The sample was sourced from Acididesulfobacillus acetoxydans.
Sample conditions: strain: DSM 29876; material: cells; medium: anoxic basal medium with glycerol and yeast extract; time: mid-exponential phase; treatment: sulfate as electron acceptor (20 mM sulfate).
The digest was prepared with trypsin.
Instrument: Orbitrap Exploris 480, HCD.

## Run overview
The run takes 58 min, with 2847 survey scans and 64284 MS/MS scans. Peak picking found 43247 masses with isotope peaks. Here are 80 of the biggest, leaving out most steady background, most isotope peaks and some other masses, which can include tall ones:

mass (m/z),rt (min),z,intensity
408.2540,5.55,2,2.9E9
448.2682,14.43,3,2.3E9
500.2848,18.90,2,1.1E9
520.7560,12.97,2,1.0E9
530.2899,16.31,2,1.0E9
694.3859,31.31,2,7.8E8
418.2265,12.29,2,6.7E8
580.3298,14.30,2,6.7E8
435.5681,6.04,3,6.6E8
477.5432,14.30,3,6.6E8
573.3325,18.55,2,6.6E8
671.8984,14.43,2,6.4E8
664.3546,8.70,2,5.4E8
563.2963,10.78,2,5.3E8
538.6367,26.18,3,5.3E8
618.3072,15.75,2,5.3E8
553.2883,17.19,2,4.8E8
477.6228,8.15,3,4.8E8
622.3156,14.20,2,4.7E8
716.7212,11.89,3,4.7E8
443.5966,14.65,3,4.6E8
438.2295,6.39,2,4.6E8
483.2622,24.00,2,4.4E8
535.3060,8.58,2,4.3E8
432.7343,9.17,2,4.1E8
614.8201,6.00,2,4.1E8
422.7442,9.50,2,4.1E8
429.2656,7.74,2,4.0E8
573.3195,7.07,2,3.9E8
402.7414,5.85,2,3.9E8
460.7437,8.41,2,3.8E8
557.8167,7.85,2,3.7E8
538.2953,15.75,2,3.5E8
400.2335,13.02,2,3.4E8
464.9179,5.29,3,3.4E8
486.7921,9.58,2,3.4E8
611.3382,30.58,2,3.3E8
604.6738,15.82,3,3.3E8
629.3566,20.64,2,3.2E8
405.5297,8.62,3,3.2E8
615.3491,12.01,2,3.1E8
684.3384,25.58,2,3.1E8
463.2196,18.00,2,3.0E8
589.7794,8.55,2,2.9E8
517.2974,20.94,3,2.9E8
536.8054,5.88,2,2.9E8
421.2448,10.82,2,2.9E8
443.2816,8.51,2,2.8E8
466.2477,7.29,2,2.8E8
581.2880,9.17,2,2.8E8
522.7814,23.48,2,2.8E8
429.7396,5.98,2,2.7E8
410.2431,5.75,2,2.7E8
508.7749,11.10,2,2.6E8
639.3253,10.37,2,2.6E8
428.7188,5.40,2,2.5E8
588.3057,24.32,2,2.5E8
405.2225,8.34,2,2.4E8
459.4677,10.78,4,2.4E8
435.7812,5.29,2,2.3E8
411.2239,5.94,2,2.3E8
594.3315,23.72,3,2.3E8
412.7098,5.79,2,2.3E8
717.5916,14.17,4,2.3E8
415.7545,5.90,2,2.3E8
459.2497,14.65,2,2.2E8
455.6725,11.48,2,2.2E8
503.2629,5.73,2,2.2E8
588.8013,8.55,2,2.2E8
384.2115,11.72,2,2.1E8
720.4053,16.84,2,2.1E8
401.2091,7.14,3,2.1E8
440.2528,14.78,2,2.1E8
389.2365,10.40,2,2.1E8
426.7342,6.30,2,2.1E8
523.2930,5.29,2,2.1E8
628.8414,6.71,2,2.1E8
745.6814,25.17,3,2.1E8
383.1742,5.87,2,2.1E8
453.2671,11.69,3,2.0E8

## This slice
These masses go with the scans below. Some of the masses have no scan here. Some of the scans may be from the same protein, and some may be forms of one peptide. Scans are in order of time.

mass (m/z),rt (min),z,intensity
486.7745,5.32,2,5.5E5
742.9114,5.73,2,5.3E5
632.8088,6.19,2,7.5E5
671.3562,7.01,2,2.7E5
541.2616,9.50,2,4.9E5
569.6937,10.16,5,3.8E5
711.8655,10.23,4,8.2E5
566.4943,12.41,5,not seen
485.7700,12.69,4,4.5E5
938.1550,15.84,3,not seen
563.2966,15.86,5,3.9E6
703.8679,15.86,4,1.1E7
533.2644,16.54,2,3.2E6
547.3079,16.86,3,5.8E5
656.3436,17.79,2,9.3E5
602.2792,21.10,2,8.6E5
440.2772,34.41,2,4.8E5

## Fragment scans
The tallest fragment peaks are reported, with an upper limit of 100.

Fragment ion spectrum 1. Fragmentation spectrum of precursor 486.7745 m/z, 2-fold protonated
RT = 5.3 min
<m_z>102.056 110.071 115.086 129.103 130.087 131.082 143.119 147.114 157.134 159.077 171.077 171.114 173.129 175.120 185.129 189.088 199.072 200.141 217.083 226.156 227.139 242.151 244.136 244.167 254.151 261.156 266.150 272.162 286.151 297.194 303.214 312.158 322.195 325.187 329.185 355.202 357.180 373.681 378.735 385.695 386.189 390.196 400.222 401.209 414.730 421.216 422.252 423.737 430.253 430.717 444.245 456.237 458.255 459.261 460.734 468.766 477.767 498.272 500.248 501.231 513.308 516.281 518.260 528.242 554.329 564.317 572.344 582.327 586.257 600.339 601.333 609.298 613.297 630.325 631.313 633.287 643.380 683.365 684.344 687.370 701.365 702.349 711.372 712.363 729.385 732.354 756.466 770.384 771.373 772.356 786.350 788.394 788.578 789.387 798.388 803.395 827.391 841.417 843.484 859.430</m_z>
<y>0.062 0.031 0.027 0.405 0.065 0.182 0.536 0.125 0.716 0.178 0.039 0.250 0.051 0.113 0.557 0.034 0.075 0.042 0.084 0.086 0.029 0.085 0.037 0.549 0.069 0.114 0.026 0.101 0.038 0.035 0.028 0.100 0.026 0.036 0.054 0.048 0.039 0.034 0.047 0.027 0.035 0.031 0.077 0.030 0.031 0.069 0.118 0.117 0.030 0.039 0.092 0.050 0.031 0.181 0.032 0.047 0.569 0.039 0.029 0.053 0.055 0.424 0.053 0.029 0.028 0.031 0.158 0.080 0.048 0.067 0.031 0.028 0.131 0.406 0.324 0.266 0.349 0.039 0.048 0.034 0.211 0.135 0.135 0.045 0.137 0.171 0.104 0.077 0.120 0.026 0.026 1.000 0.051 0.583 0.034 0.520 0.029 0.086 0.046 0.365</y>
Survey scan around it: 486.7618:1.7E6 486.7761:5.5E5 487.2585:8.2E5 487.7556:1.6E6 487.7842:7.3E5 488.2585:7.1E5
Peak annotations: 147.114 (y1 +K), 244.167 (y2 +P), 444.245 (y4 +AE), 572.344 (y5 +K), 643.380 (y6 +A), 322.195 (y6++), 756.466 (y7 +I), 378.735 (y7++), 422.252 (y8++ +S), 217.083 (b2 +ES), 401.209 (b4 +IA), 600.339 (b6 +KA), 729.385 (b7 +E), 129.103 (y1-H2O), 130.087 (y1-NH3), 226.156 (y2-H2O), 227.139 (y2-NH3), 355.202 (y3-H2O), 554.329 (y5-H2O), 199.072 (b2-H2O), 312.158 (b3-H2O), 582.327 (b6-H2O), 711.372 (b7-H2O), 712.363 (b7-NH3), 102.056 (a1), 189.088 (a2), 477.767 (p-H2O++), 329.185 (internal KAE), 400.222 (internal AKAE)
Best candidate: ESIAKAEPK
Est. probability: 0.99
Another precursor seems to contribute: LASANGPTGGK/2 at m/z 486.76, with 185.129 (b2), 261.156 (y3), 272.162 (b3), 459.261 (y5), 516.281 (y6), 630.325 (y7), 701.365 (y8), 788.394 (y9), 859.430 (y10)

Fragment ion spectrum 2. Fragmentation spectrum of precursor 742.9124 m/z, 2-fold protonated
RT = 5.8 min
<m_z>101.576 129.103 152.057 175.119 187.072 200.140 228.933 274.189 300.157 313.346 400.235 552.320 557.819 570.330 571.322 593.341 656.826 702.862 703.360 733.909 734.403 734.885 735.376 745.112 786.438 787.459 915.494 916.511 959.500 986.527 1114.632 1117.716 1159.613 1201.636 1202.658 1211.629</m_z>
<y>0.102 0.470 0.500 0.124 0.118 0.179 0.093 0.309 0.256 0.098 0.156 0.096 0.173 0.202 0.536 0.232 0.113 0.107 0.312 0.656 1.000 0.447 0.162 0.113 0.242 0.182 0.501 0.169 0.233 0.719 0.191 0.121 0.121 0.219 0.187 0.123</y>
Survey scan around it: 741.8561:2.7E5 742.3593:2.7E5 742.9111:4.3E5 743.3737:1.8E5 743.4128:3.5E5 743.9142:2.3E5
Peak annotations: 175.119 (y1 +R), 274.189 (y2 +V), 571.322 (y5 +PAE), 786.438 (y7 +SK), 915.494 (y8 +E), 986.527 (y9 +A), 1114.632 (y10 +K), 557.819 (y10++), 593.341 (y11++ +A), 187.072 (b2 +EG), 300.157 (b3 +I), 570.330 (b6 +AKA), 1211.629 (b12), 552.320 (b6-H2O), 733.909 (p-H2O++), 734.403 (p-NH3++), 200.140 (internal AK)
Best candidate: EGIAKAESKPAEVR
Est. probability: 0.99

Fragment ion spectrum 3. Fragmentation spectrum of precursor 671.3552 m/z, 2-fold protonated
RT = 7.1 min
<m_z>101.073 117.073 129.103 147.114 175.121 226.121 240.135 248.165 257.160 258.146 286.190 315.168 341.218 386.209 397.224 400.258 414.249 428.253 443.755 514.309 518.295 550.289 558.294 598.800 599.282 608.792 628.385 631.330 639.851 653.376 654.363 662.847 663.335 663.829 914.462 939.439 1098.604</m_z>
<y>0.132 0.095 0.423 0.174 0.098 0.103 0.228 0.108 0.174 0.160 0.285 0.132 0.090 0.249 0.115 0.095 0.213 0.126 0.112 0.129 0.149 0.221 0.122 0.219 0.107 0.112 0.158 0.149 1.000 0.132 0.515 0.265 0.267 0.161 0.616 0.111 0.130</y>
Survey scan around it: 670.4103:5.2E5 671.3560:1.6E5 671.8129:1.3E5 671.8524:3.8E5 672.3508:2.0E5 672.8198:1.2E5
Peak annotations: 147.114 (y1 +K), 248.165 (y2 +T), 914.462 (y9), 315.168 (b3 +DKA), 428.253 (b4 +L), 129.103 (y1-H2O), 226.121 (b2-H2O), 400.258 (a4), 662.847 (p-NH3++)
Best candidate: DKALPASEANPTK
Est. probability: 0.75

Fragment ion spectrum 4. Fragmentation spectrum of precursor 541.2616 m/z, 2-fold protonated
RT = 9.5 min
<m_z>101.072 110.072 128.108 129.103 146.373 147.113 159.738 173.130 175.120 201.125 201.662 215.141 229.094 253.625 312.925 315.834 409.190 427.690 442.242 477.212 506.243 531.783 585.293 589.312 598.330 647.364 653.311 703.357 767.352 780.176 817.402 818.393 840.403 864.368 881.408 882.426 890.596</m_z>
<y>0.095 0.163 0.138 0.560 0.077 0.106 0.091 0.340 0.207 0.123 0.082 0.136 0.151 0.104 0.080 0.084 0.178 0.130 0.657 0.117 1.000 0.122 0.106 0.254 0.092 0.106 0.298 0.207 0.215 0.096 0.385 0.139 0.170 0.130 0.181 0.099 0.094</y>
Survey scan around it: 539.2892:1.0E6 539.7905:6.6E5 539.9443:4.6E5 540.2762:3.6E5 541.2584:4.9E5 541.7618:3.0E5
Peak annotations: 175.120 (y1 +R), 409.190 (y3 +SM[Oxidation]), 506.243 (y4 +P), 253.625 (y4++), 653.311 (y5 +F), 767.352 (y6 +N), 881.408 (y7 +N), 201.125 (b2 +VT), 442.242 (y4-CH4SO), 589.312 (y5-CH4SO), 703.357 (y6-CH4SO), 817.402 (y7-CH4SO), 864.368 (y7-NH3), 173.130 (a2), 477.212 (internal TNNF)
Best candidate: VTNNFPSM[Oxidation]R
Est. probability: 0.99

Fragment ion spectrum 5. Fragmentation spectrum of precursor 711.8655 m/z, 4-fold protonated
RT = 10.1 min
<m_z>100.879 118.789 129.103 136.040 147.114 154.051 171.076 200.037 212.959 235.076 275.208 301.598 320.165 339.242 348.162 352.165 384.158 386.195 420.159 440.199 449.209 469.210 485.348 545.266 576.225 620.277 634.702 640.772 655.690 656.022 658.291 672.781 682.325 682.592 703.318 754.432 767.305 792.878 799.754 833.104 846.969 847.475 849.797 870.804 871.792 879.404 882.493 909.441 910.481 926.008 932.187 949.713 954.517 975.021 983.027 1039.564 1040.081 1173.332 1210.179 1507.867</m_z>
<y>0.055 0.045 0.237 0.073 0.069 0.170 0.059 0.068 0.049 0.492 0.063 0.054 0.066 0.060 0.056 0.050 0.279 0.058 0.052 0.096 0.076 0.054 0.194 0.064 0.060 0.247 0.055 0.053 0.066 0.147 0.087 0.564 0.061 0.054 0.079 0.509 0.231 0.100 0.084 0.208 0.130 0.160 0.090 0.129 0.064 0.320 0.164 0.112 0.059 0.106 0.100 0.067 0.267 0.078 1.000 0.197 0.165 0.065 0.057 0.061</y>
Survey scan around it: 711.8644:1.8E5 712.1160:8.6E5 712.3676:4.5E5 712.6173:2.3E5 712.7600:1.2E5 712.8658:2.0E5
Peak annotations: 147.114 (y1 +K), 275.208 (y2 +K), 485.348 (y4 +PL), 1507.867 (y14), 754.432 (y14++), 846.969 (y16++ +GQ), 882.493 (y17++ +A), 926.008 (y18++ +S), 954.517 (y19++ +G), 983.027 (y20++ +G), 655.690 (y20+++), 1039.564 (y21++ +I), 833.104 (y25+++), 870.804 (y26+++ +I), 235.076 (b2 +SM[Oxidation]), 348.162 (b3 +I), 449.209 (b4 +T), 620.277 (b6 +GN), 767.305 (b7 +M[Oxidation]), 129.103 (y1-H2O), 171.076 (b2-CH4SO), 320.165 (a3), 339.242 (internal PLK), 420.159 (internal TGNM[Oxidation]), 656.022 (y20+++ M+1), 847.475 (y16++ M+1)
Best candidate: SM[Oxidation]ITGNM[Oxidation]IGGSAGQPPKKDEAAGEPLKK
Est. probability: 0.99

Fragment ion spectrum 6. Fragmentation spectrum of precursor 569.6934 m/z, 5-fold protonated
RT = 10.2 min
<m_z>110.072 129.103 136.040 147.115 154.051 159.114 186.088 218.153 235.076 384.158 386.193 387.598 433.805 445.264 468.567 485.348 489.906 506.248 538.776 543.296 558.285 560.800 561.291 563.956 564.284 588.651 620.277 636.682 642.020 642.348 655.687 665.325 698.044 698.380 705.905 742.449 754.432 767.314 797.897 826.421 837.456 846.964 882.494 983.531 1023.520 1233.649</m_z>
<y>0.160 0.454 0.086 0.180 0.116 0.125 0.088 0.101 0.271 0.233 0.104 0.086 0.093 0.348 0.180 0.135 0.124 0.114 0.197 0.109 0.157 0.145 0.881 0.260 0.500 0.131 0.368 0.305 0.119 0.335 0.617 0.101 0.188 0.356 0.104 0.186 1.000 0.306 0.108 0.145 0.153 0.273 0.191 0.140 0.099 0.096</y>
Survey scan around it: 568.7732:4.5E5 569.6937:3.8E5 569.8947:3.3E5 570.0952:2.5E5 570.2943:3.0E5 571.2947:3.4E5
Same neutral mass as scan 5, in a different charge state and at about the same time. Shared peaks include that scan's b6, b7, y1, y4, y14++, y16++, y17++ and y20+++.
Peak annotations: 147.115 (y1 +K), 485.348 (y4 +PLK), 742.449 (y7 +AGE), 705.905 (y13++), 754.432 (y14++ +P), 846.964 (y16++ +GQ), 882.494 (y17++ +A), 636.682 (y19+++ +GS), 655.687 (y20+++ +G), 235.076 (b2 +SM[Oxidation]), 620.277 (b6), 767.314 (b7 +M[Oxidation]), 129.103 (y1-H2O)
Best candidate: SM[Oxidation]ITGNM[Oxidation]IGGSAGQPPKKDEAAGEPLKK
Est. probability: 0.90

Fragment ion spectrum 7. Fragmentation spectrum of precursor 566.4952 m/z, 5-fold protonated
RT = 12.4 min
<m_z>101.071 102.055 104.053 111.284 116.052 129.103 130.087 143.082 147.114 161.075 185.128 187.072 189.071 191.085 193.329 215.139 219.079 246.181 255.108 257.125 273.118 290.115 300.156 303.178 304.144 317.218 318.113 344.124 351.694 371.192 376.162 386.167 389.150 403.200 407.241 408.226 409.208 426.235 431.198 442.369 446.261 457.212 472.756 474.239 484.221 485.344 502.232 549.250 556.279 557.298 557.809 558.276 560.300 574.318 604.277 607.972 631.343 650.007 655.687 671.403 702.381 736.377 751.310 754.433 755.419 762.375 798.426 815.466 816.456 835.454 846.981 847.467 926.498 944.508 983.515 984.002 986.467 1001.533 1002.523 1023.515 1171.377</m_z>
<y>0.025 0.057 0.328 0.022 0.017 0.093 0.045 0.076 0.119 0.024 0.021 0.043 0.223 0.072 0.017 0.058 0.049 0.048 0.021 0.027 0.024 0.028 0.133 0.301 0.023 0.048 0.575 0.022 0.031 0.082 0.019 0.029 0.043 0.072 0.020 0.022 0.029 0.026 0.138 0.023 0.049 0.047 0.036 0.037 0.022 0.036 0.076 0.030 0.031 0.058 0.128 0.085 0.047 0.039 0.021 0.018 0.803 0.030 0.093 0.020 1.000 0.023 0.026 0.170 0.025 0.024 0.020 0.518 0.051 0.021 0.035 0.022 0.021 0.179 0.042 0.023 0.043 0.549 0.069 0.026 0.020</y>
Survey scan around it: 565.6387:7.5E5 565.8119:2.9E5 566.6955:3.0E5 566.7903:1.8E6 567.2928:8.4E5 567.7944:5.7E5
Relative to scan 6, this peptide measures about 15.99 Da lighter. Shared peaks include that scan's y1, y4, y14++, y16++ and y20+++. Shifted by that mass: that scan's b2 to 219.079, b6 to 604.277, b7 to 751.310.
Peak annotations: 147.114 (y1 +K), 485.344 (y4 +PLK), 671.403 (y6 +GE), 407.241 (y8++ +AA), 754.433 (y14++), 846.981 (y16++ +GQ), 655.687 (y20+++), 219.079 (b2 +SM), 604.277 (b6), 751.310 (b7 +M[Oxidation]), 129.103 (y1-H2O), 130.087 (y1-NH3), 191.085 (a2), 101.071 (imm Q), 102.055 (imm E), 104.053 (imm M)
Best candidate: SMITGNM[Oxidation]IGGSAGQPPKKDEAAGEPLKK
Est. probability: 0.90
Another precursor seems to contribute: MGELAGQEAVK/2 at m/z 566.79, with 189.071 (b2), 246.181 (y2), 317.218 (y3), 318.113 (b3), 431.198 (b4), 446.261 (y4), 502.232 (b5), 574.318 (y5), 631.343 (y6), 702.381 (y7), 815.466 (y8), 944.508 (y9), 986.467 (b10), 1001.533 (y10)

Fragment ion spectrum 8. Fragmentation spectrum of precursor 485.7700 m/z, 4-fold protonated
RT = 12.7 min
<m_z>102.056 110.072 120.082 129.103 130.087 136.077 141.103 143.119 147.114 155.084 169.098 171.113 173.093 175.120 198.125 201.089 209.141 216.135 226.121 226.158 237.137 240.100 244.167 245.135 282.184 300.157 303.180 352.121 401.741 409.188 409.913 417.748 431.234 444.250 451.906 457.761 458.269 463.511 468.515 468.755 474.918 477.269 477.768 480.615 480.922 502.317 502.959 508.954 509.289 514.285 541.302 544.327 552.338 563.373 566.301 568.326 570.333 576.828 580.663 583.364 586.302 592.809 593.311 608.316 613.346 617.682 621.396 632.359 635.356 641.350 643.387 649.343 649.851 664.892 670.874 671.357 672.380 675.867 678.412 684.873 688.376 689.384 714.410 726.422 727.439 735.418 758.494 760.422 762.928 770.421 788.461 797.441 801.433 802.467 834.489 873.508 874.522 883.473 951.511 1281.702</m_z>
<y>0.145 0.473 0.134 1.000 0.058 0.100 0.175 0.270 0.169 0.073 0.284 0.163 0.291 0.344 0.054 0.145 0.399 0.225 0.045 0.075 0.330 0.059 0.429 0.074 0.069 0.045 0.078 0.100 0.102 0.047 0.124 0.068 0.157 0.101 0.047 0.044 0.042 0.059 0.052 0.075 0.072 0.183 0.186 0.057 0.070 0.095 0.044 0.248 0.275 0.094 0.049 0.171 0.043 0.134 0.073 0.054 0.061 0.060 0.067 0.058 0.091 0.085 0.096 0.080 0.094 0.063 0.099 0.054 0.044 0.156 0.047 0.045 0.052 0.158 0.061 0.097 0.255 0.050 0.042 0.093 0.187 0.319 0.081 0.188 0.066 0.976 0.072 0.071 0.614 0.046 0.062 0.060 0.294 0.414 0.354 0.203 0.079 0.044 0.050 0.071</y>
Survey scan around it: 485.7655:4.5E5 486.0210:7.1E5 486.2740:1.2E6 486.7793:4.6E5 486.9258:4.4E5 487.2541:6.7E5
Compared with scan 1, this peptide measures about 967.52 Da heavier. Shared peaks include scan 1's y1, y2, y4 and y6.
Peak annotations: 147.114 (y1 +K), 244.167 (y2 +P), 444.250 (y4 +AE), 643.387 (y6 +AK), 409.913 (y11+++), 714.410 (y13++ +AE), 762.928 (y14++ +P), 508.954 (y14+++), 580.663 (y16+++ +SK), 201.089 (b2 +AE), 592.809 (b11++), 649.343 (b12++ +I), 684.873 (b13++ +A), 566.301 (b16+++ +KAE), 129.103 (y1-H2O), 130.087 (y1-NH3), 226.158 (y2-H2O), 477.768 (y9-H2O++), 951.511 (b9-NH3), 675.867 (b13-H2O++), 173.093 (a2), 102.056 (imm E), 509.289 (y14+++ M+1), 593.311 (b11++ M+1)
Best candidate: AESKPAEVRESIAKAEPK
Est. probability: 0.99
Another precursor seems to contribute: HVGDIFKR/2 at m/z 486.28, with 175.120 (y1), 237.137 (b2), 409.188 (b4), 563.373 (y4), 735.418 (y6), 797.441 (b7), 834.489 (y7)

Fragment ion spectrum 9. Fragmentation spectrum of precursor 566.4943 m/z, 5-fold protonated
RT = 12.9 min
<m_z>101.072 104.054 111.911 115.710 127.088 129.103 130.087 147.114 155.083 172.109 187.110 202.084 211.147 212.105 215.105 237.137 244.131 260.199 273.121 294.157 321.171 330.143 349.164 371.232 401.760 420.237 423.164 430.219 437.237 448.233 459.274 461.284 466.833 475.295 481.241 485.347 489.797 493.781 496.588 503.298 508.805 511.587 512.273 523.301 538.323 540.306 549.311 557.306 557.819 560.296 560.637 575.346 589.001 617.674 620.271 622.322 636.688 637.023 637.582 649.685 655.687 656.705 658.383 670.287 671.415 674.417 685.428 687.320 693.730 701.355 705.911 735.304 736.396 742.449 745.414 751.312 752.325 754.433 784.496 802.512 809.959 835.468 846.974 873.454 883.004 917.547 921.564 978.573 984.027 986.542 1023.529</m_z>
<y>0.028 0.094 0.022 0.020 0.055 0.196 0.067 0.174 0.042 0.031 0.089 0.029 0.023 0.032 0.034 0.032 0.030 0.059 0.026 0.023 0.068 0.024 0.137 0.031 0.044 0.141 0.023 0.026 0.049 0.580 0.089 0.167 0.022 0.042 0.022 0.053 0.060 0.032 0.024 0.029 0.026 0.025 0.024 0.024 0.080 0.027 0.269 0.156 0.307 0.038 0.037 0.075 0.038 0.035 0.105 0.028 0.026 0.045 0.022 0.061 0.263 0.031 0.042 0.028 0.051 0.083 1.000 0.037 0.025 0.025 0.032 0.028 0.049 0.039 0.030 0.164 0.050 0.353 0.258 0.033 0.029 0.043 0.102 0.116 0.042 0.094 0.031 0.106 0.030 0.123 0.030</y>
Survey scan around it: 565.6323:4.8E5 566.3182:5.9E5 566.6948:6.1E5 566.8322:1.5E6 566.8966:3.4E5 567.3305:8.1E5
Same precursor as scan 7. A modification may sit on another residue here, which would move the fragments between the two sites. The peaks in common include scan 7's b7, y1, y4, y6, y14++, y16++ and y20+++.
Peak annotations: 147.114 (y1 +K), 485.347 (y4 +PLK), 671.415 (y6 +GE), 742.449 (y7 +A), 705.911 (y13++), 754.433 (y14++ +P), 503.298 (y14+++), 846.974 (y16++ +GQ), 617.674 (y18+++ +SA), 636.688 (y19+++ +G), 655.687 (y20+++ +G), 620.271 (b6), 751.312 (b7 +M), 129.103 (y1-H2O), 130.087 (y1-NH3), 745.414 (y14-H2O++), 809.959 (y15-NH3++), 687.320 (b7-CH4SO), 202.084 (internal GGS), 273.121 (internal TGN), 101.072 (imm Q), 104.054 (imm M), 637.023 (y19+++ M+1)
Best candidate: SM[Oxidation]ITGNMIGGSAGQPPKKDEAAGEPLKK
Est. probability: 0.75
Could also be: SMITGNM[Oxidation]IGGSAGQPPKKDEAAGEPLKK [0.10]
The peaks do not settle the modification site.
Another precursor seems to contribute: GPGHVPLSQLK/2 at m/z 566.83, with 155.083 (b2), 212.105 (b3), 260.199 (y2), 349.164 (b4), 448.233 (b5), 685.428 (y6), 784.496 (y7), 978.573 (y9), 986.542 (b10)

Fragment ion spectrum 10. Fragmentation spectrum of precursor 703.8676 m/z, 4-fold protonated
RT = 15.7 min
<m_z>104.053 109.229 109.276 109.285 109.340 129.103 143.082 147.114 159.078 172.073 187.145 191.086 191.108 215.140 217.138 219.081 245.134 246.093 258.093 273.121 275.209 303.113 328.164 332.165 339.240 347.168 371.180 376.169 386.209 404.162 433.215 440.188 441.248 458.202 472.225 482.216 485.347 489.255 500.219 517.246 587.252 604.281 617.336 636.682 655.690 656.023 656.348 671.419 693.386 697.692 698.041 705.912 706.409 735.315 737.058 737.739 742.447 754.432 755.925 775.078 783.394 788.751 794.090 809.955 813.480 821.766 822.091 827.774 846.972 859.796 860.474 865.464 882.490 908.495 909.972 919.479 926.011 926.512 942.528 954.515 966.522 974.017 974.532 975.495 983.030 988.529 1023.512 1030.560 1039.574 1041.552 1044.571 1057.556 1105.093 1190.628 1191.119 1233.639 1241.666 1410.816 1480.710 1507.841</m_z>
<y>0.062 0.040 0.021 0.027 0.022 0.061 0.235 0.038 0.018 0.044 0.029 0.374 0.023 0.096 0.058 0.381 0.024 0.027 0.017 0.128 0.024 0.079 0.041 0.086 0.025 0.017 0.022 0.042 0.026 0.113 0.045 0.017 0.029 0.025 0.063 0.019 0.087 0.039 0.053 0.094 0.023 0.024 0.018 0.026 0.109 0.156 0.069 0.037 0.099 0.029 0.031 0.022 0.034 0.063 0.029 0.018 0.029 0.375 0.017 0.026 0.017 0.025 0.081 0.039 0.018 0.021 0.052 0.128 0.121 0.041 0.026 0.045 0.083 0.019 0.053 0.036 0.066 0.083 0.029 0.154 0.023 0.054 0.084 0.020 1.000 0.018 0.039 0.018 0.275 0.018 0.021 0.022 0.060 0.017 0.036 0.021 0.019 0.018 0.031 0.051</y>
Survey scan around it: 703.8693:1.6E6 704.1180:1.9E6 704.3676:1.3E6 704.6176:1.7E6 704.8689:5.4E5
Relative to scan 7, this peptide measures about 16.00 Da lighter. The peaks in common include scan 7's b2, b6, y1, y4, y14++, y16++ and y20+++. Shifted by that mass: scan 7's b7 to 735.315.
Peak annotations: 147.114 (y1 +K), 275.209 (y2 +K), 485.347 (y4 +PL), 671.419 (y6 +GE), 742.447 (y7 +A), 813.480 (y8 +A), 942.528 (y9 +E), 1057.556 (y10 +D), 1410.816 (y13 +PKK), 705.912 (y13++), 1507.841 (y14 +P), 754.432 (y14++), 846.972 (y16++ +GQ), 882.490 (y17++ +A), 926.011 (y18++ +S), 954.515 (y19++ +G), 636.682 (y19+++), 983.030 (y20++ +G), 655.690 (y20+++), 1039.574 (y21++ +I), 693.386 (y21+++), 1105.093 (y22++ +M), 737.058 (y22+++), 775.078 (y23+++ +N), 1190.628 (y24++ +G), 794.090 (y24+++), 827.774 (y25+++ +T), 865.464 (y26+++ +I), 219.081 (b2 +SM), 332.165 (b3 +I), 433.215 (b4 +T), 604.281 (b6 +GN), 735.315 (b7 +M), 129.103 (y1-H2O), 809.955 (y15-NH3++), 974.017 (y20-H2O++), 974.532 (y20-NH3++), 1030.560 (y21-H2O++), 472.225 (b5-H2O), 587.252 (b6-NH3), 191.086 (a2), 143.082 (internal AA), 159.078 (internal TG), 172.073 (internal GN), 187.145 (internal IT-CO), 215.140 (internal IT), 217.138 (internal MI-CO), 245.134 (internal MI), 246.093 (internal NM), 273.121 (internal TGN), 303.113 (internal GNM), 339.240 (internal PLK), 404.162 (internal TGNM), 104.053 (imm M), 656.023 (y20+++ M+1), 706.409 (y13++ M+1), 926.512 (y18++ M+1)
Best candidate: SMITGNMIGGSAGQPPKKDEAAGEPLKK
Est. probability: 0.99

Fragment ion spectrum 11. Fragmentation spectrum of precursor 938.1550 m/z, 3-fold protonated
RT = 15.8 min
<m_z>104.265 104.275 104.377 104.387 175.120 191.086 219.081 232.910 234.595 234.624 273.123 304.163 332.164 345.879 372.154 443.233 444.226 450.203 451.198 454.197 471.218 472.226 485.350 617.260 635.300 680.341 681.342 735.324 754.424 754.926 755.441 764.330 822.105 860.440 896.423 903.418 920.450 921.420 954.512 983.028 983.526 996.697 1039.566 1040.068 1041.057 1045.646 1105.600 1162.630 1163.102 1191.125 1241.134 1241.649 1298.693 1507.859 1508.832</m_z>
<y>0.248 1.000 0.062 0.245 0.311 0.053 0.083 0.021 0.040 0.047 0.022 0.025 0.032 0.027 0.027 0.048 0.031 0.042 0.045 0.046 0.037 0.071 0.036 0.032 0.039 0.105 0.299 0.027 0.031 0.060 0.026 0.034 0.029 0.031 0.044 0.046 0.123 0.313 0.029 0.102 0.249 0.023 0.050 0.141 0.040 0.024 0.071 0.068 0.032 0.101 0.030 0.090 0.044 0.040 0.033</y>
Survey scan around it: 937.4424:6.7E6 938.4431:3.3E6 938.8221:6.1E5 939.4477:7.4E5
The same neutral mass as scan 10, at another charge and at about the same time. The peaks in common include scan 10's b3, b7, y4, y14, y14++, y19++, y20++ and y21++.
Peak annotations: 485.350 (y4), 1507.859 (y14), 754.424 (y14++), 954.512 (y19++), 983.028 (y20++ +G), 1039.566 (y21++ +I), 1241.134 (y25++), 219.081 (b2 +SM), 332.164 (b3 +I), 735.324 (b7), 472.226 (b5-H2O), 191.086 (a2)
Best candidate: SMITGNMIGGSAGQPPKKDEAAGEPLKK
Est. probability: 0.90

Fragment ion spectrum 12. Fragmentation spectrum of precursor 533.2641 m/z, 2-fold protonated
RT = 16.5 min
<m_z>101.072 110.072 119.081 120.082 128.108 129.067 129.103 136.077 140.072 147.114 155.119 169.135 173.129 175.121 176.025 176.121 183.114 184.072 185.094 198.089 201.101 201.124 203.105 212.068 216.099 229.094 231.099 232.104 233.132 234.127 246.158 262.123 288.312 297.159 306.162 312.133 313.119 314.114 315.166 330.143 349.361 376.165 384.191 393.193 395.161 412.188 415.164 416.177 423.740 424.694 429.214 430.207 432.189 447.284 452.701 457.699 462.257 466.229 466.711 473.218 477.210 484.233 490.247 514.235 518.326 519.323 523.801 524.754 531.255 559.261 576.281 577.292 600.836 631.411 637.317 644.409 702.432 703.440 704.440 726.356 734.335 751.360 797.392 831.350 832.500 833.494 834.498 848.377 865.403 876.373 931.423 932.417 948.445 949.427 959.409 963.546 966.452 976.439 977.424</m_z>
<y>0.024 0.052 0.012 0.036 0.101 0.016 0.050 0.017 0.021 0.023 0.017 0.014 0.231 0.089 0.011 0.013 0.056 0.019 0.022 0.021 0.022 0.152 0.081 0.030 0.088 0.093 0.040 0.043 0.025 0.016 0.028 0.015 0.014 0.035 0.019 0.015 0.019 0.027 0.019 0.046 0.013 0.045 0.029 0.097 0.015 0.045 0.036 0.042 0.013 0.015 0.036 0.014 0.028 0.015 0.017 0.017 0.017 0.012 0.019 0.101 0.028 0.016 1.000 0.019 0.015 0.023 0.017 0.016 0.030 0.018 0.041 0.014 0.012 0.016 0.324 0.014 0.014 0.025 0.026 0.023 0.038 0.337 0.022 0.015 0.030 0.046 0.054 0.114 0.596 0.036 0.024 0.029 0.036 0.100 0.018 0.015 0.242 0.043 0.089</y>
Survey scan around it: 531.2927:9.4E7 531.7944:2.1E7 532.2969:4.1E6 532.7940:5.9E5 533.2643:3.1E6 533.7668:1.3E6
Against scan 4, this peptide measures about 16.00 Da lighter. The peaks in common include that scan's b2 and y1. Moved by the same mass: scan 4's y3 to 393.193, y4 to 490.247, y5 to 637.317, y6 to 751.360, y7 to 865.403.
Peak annotations: 175.121 (y1 +R), 306.162 (y2 +M), 393.193 (y3 +S), 490.247 (y4 +P), 637.317 (y5 +F), 751.360 (y6 +N), 865.403 (y7 +N), 966.452 (y8 +T), 201.124 (b2 +VT), 315.166 (b3 +N), 429.214 (b4 +N), 576.281 (b5 +F), 376.165 (y3-NH3), 473.218 (y4-NH3), 734.335 (y6-NH3), 848.377 (y7-NH3), 424.694 (y7-NH3++), 948.445 (y8-H2O), 949.427 (y8-NH3), 183.114 (b2-H2O), 297.159 (b3-H2O), 412.188 (b4-NH3), 173.129 (a2), 524.754 (p-NH3++), 185.094 (internal PS), 198.089 (internal TN-H2O), 201.101 (internal NN-CO), 216.099 (internal TN), 229.094 (internal NN), 312.133 (internal TNN-H2O), 330.143 (internal TNN), 477.210 (internal TNNF), 120.082 (imm F)
Best candidate: VTNNFPSMR
Est. probability: 0.99

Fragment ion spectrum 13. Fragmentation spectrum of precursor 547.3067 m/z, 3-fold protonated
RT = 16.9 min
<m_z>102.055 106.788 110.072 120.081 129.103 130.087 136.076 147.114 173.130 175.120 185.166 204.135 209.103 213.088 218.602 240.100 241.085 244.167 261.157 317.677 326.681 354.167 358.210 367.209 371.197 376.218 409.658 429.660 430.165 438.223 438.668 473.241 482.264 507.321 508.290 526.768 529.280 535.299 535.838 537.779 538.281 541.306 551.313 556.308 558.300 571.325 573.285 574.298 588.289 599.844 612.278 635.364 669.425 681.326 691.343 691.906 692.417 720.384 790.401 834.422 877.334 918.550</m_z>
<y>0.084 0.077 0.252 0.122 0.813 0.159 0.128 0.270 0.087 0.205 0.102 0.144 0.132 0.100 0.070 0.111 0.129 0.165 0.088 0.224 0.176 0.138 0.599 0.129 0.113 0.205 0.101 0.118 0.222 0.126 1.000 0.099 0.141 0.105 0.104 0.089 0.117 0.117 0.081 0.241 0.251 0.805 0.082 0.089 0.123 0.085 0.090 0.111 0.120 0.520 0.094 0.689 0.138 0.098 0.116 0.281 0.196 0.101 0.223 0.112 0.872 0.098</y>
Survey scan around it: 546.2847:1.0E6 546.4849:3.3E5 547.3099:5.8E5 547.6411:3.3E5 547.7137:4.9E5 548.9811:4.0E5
Peak annotations: 147.114 (y1 +K), 204.135 (y2 +G), 261.157 (y3 +G), 358.210 (y4 +P), 669.425 (y7 +VVL), 599.844 (y13++), 635.364 (y14++ +A), 691.906 (y15++ +L), 371.197 (b3 +QEL), 129.103 (y1-H2O), 130.087 (y1-NH3), 240.100 (b2-H2O), 241.085 (b2-NH3), 354.167 (b3-NH3), 526.768 (b11-H2O++), 541.306 (p-H2O+++), 102.055 (imm E)
Best candidate: QELAGEGGTKVVLPGGK
Est. probability: 0.99

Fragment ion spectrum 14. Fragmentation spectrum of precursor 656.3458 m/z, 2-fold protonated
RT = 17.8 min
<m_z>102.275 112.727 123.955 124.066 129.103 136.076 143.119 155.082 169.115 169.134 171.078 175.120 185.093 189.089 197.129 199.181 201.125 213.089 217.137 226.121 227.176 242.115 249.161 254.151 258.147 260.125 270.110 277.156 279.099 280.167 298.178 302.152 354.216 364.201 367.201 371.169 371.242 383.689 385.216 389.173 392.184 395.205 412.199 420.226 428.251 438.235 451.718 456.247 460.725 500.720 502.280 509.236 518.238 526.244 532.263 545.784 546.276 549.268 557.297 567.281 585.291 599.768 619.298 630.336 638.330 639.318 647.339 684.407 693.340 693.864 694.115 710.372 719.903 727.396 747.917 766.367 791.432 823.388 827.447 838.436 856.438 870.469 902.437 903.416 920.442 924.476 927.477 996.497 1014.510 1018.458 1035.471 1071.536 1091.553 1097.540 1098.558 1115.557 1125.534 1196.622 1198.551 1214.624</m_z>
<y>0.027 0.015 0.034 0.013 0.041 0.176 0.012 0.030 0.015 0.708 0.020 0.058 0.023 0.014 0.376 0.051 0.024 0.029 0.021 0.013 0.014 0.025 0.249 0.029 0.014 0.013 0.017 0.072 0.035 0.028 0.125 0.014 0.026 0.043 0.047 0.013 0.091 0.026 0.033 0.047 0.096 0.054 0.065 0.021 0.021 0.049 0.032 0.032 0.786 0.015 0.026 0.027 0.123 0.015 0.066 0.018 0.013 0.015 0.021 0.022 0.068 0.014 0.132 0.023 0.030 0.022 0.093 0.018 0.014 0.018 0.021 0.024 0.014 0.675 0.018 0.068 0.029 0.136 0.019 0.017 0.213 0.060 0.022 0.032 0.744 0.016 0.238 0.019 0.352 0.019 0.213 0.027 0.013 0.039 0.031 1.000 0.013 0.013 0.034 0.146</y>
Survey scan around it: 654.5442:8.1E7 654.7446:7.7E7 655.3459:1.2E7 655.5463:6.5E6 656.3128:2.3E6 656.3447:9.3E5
Peak annotations: 175.120 (y1 +R), 371.242 (y3 +PV), 502.280 (y4 +M), 630.336 (y5 +Q), 727.396 (y6 +P), 364.201 (y6++), 856.438 (y7 +E), 927.477 (y8 +A), 1014.510 (y9 +S), 1115.557 (y10 +T), 1214.624 (y11 +V), 197.129 (b2 +PV), 298.178 (b3 +T), 456.247 (b5 +SA), 585.291 (b6 +E), 354.216 (y3-NH3), 710.372 (y6-NH3), 996.497 (y9-H2O), 1097.540 (y10-H2O), 1196.622 (y11-H2O), 280.167 (b3-H2O), 367.201 (b4-H2O), 438.235 (b5-H2O), 567.281 (b6-H2O), 169.134 (a2), 428.251 (a5), 557.297 (a6), 647.339 (p-H2O++), 171.078 (internal TS-H2O), 189.089 (internal TS), 201.125 (internal VT), 226.121 (internal PQ), 242.115 (internal TSA-H2O), 260.125 (internal TSA)
Best candidate: PVTSAEPQMPVR
Est. probability: 0.99

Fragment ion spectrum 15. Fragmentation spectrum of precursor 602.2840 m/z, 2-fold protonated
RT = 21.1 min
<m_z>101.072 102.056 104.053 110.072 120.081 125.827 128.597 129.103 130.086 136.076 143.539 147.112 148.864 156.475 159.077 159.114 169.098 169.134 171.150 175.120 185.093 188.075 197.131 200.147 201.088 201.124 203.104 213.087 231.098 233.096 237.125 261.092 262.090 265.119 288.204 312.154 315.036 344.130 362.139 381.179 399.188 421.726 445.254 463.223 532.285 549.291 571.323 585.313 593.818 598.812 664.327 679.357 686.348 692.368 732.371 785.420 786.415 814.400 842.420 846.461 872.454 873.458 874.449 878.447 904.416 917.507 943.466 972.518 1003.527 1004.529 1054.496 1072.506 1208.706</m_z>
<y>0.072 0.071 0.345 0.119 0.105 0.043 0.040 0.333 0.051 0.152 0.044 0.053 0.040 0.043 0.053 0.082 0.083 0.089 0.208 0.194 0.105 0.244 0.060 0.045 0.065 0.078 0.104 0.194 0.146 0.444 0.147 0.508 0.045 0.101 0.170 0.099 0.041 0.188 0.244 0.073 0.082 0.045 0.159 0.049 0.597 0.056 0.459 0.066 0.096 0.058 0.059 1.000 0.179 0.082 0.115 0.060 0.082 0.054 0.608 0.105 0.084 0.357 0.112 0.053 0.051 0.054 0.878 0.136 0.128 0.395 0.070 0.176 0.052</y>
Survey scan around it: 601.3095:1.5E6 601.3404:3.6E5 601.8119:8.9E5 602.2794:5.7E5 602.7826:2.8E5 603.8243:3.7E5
Peak annotations: 175.120 (y1 +R), 445.254 (y4 +GNV), 532.285 (y5 +S), 679.357 (y6 +F), 842.420 (y7 +Y), 943.466 (y8 +T), 1072.506 (y9 +E), 261.092 (b2 +ME), 362.139 (b3 +T), 1054.496 (y9-H2O), 344.130 (b3-H2O), 233.096 (a2), 237.125 (internal TY-CO), 265.119 (internal TY), 102.056 (imm E), 104.053 (imm M), 120.081 (imm F), 136.076 (imm Y)
Best candidate: METYFSGNVR
Est. probability: 0.99
Another precursor seems to contribute: ETVSVDPADLR/2 at m/z 601.31, with 231.098 (b2), 288.204 (y2), 571.323 (y5), 686.348 (y6), 785.420 (y7), 872.454 (y8)

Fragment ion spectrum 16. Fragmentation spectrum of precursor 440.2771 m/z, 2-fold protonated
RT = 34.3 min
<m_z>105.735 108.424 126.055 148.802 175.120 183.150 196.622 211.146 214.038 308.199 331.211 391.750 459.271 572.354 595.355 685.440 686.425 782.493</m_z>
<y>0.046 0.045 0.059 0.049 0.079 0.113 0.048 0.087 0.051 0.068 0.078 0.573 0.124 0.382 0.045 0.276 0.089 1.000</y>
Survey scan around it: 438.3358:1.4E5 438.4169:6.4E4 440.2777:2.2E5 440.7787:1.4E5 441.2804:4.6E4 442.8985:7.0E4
Peak annotations: 175.120 (y1 +R), 331.211 (y3 +GV), 459.271 (y4 +Q), 572.354 (y5 +L), 685.440 (y6 +L), 782.493 (y7 +P), 391.750 (y7++), 308.199 (b3 +PPL), 183.150 (internal PL-CO), 211.146 (internal PL)
Best candidate: PPLLQGVR
Est. probability: 0.99

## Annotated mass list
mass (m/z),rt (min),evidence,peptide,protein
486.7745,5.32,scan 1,ESIAKAEPK,Beta-defensin antibiotic antimicrobial defensin beta signal defensin bd-32 defb-32 (A0A8S0W8J0)
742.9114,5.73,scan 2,EGIAKAESKPAEVR,Beta-defensin antibiotic antimicrobial defensin beta signal defensin bd-32 defb-32 (A0A8S0W8J0)
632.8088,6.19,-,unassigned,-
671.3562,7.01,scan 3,DKALPASEANPTK (uncertain),"Beta-defensin antibiotic antimicrobial defensin beta signal defensin bd-32 defb-32 (A0A8S0W8J0), if the peptide is right"
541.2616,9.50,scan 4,VTNNFPSM[Oxidation]R,Beta-defensin antibiotic antimicrobial defensin beta signal defensin bd-32 defb-32 (A0A8S0W8J0)
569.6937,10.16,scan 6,SM[Oxidation]ITGNM[Oxidation]IGGSAGQPPKKDEAAGEPLKK,Beta-defensin antibiotic antimicrobial defensin beta signal defensin bd-32 defb-32 (A0A8S0W8J0)
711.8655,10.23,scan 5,SM[Oxidation]ITGNM[Oxidation]IGGSAGQPPKKDEAAGEPLKK,Beta-defensin antibiotic antimicrobial defensin beta signal defensin bd-32 defb-32 (A0A8S0W8J0)
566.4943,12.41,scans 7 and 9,SMITGNM[Oxidation]IGGSAGQPPKKDEAAGEPLKK,Beta-defensin antibiotic antimicrobial defensin beta signal defensin bd-32 defb-32 (A0A8S0W8J0)
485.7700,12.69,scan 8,AESKPAEVRESIAKAEPK,Beta-defensin antibiotic antimicrobial defensin beta signal defensin bd-32 defb-32 (A0A8S0W8J0)
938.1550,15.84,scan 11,SMITGNMIGGSAGQPPKKDEAAGEPLKK,Beta-defensin antibiotic antimicrobial defensin beta signal defensin bd-32 defb-32 (A0A8S0W8J0)
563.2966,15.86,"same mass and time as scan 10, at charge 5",SMITGNMIGGSAGQPPKKDEAAGEPLKK,Beta-defensin antibiotic antimicrobial defensin beta signal defensin bd-32 defb-32 (A0A8S0W8J0)
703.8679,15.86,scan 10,SMITGNMIGGSAGQPPKKDEAAGEPLKK,Beta-defensin antibiotic antimicrobial defensin beta signal defensin bd-32 defb-32 (A0A8S0W8J0)
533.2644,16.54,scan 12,VTNNFPSMR,Beta-defensin antibiotic antimicrobial defensin beta signal defensin bd-32 defb-32 (A0A8S0W8J0)
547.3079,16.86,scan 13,QELAGEGGTKVVLPGGK,Beta-defensin antibiotic antimicrobial defensin beta signal defensin bd-32 defb-32 (A0A8S0W8J0)
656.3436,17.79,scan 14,PVTSAEPQMPVR,Beta-defensin antibiotic antimicrobial defensin beta signal defensin bd-32 defb-32 (A0A8S0W8J0)
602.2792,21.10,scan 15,METYFSGNVR,Beta-defensin antibiotic antimicrobial defensin beta signal defensin bd-32 defb-32 (A0A8S0W8J0)
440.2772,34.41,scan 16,PPLLQGVR,Beta-defensin antibiotic antimicrobial defensin beta signal defensin bd-32 defb-32 (A0A8S0W8J0)

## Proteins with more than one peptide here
- Scans 1, 2, 4, 5, 6, 7, 8, 9, 10, 11, 12, 13, 14, 15 and 16: 9 peptides of Beta-defensin antibiotic antimicrobial defensin beta signal defensin bd-32 defb-32 (DEACI_2519, A0A8S0W8J0). These scans cover residues 1-10, 79-87, 117-133, 141-152, 172-199, 247-254 and 283-305 of its 630 residues. Scan 3 may belong here too.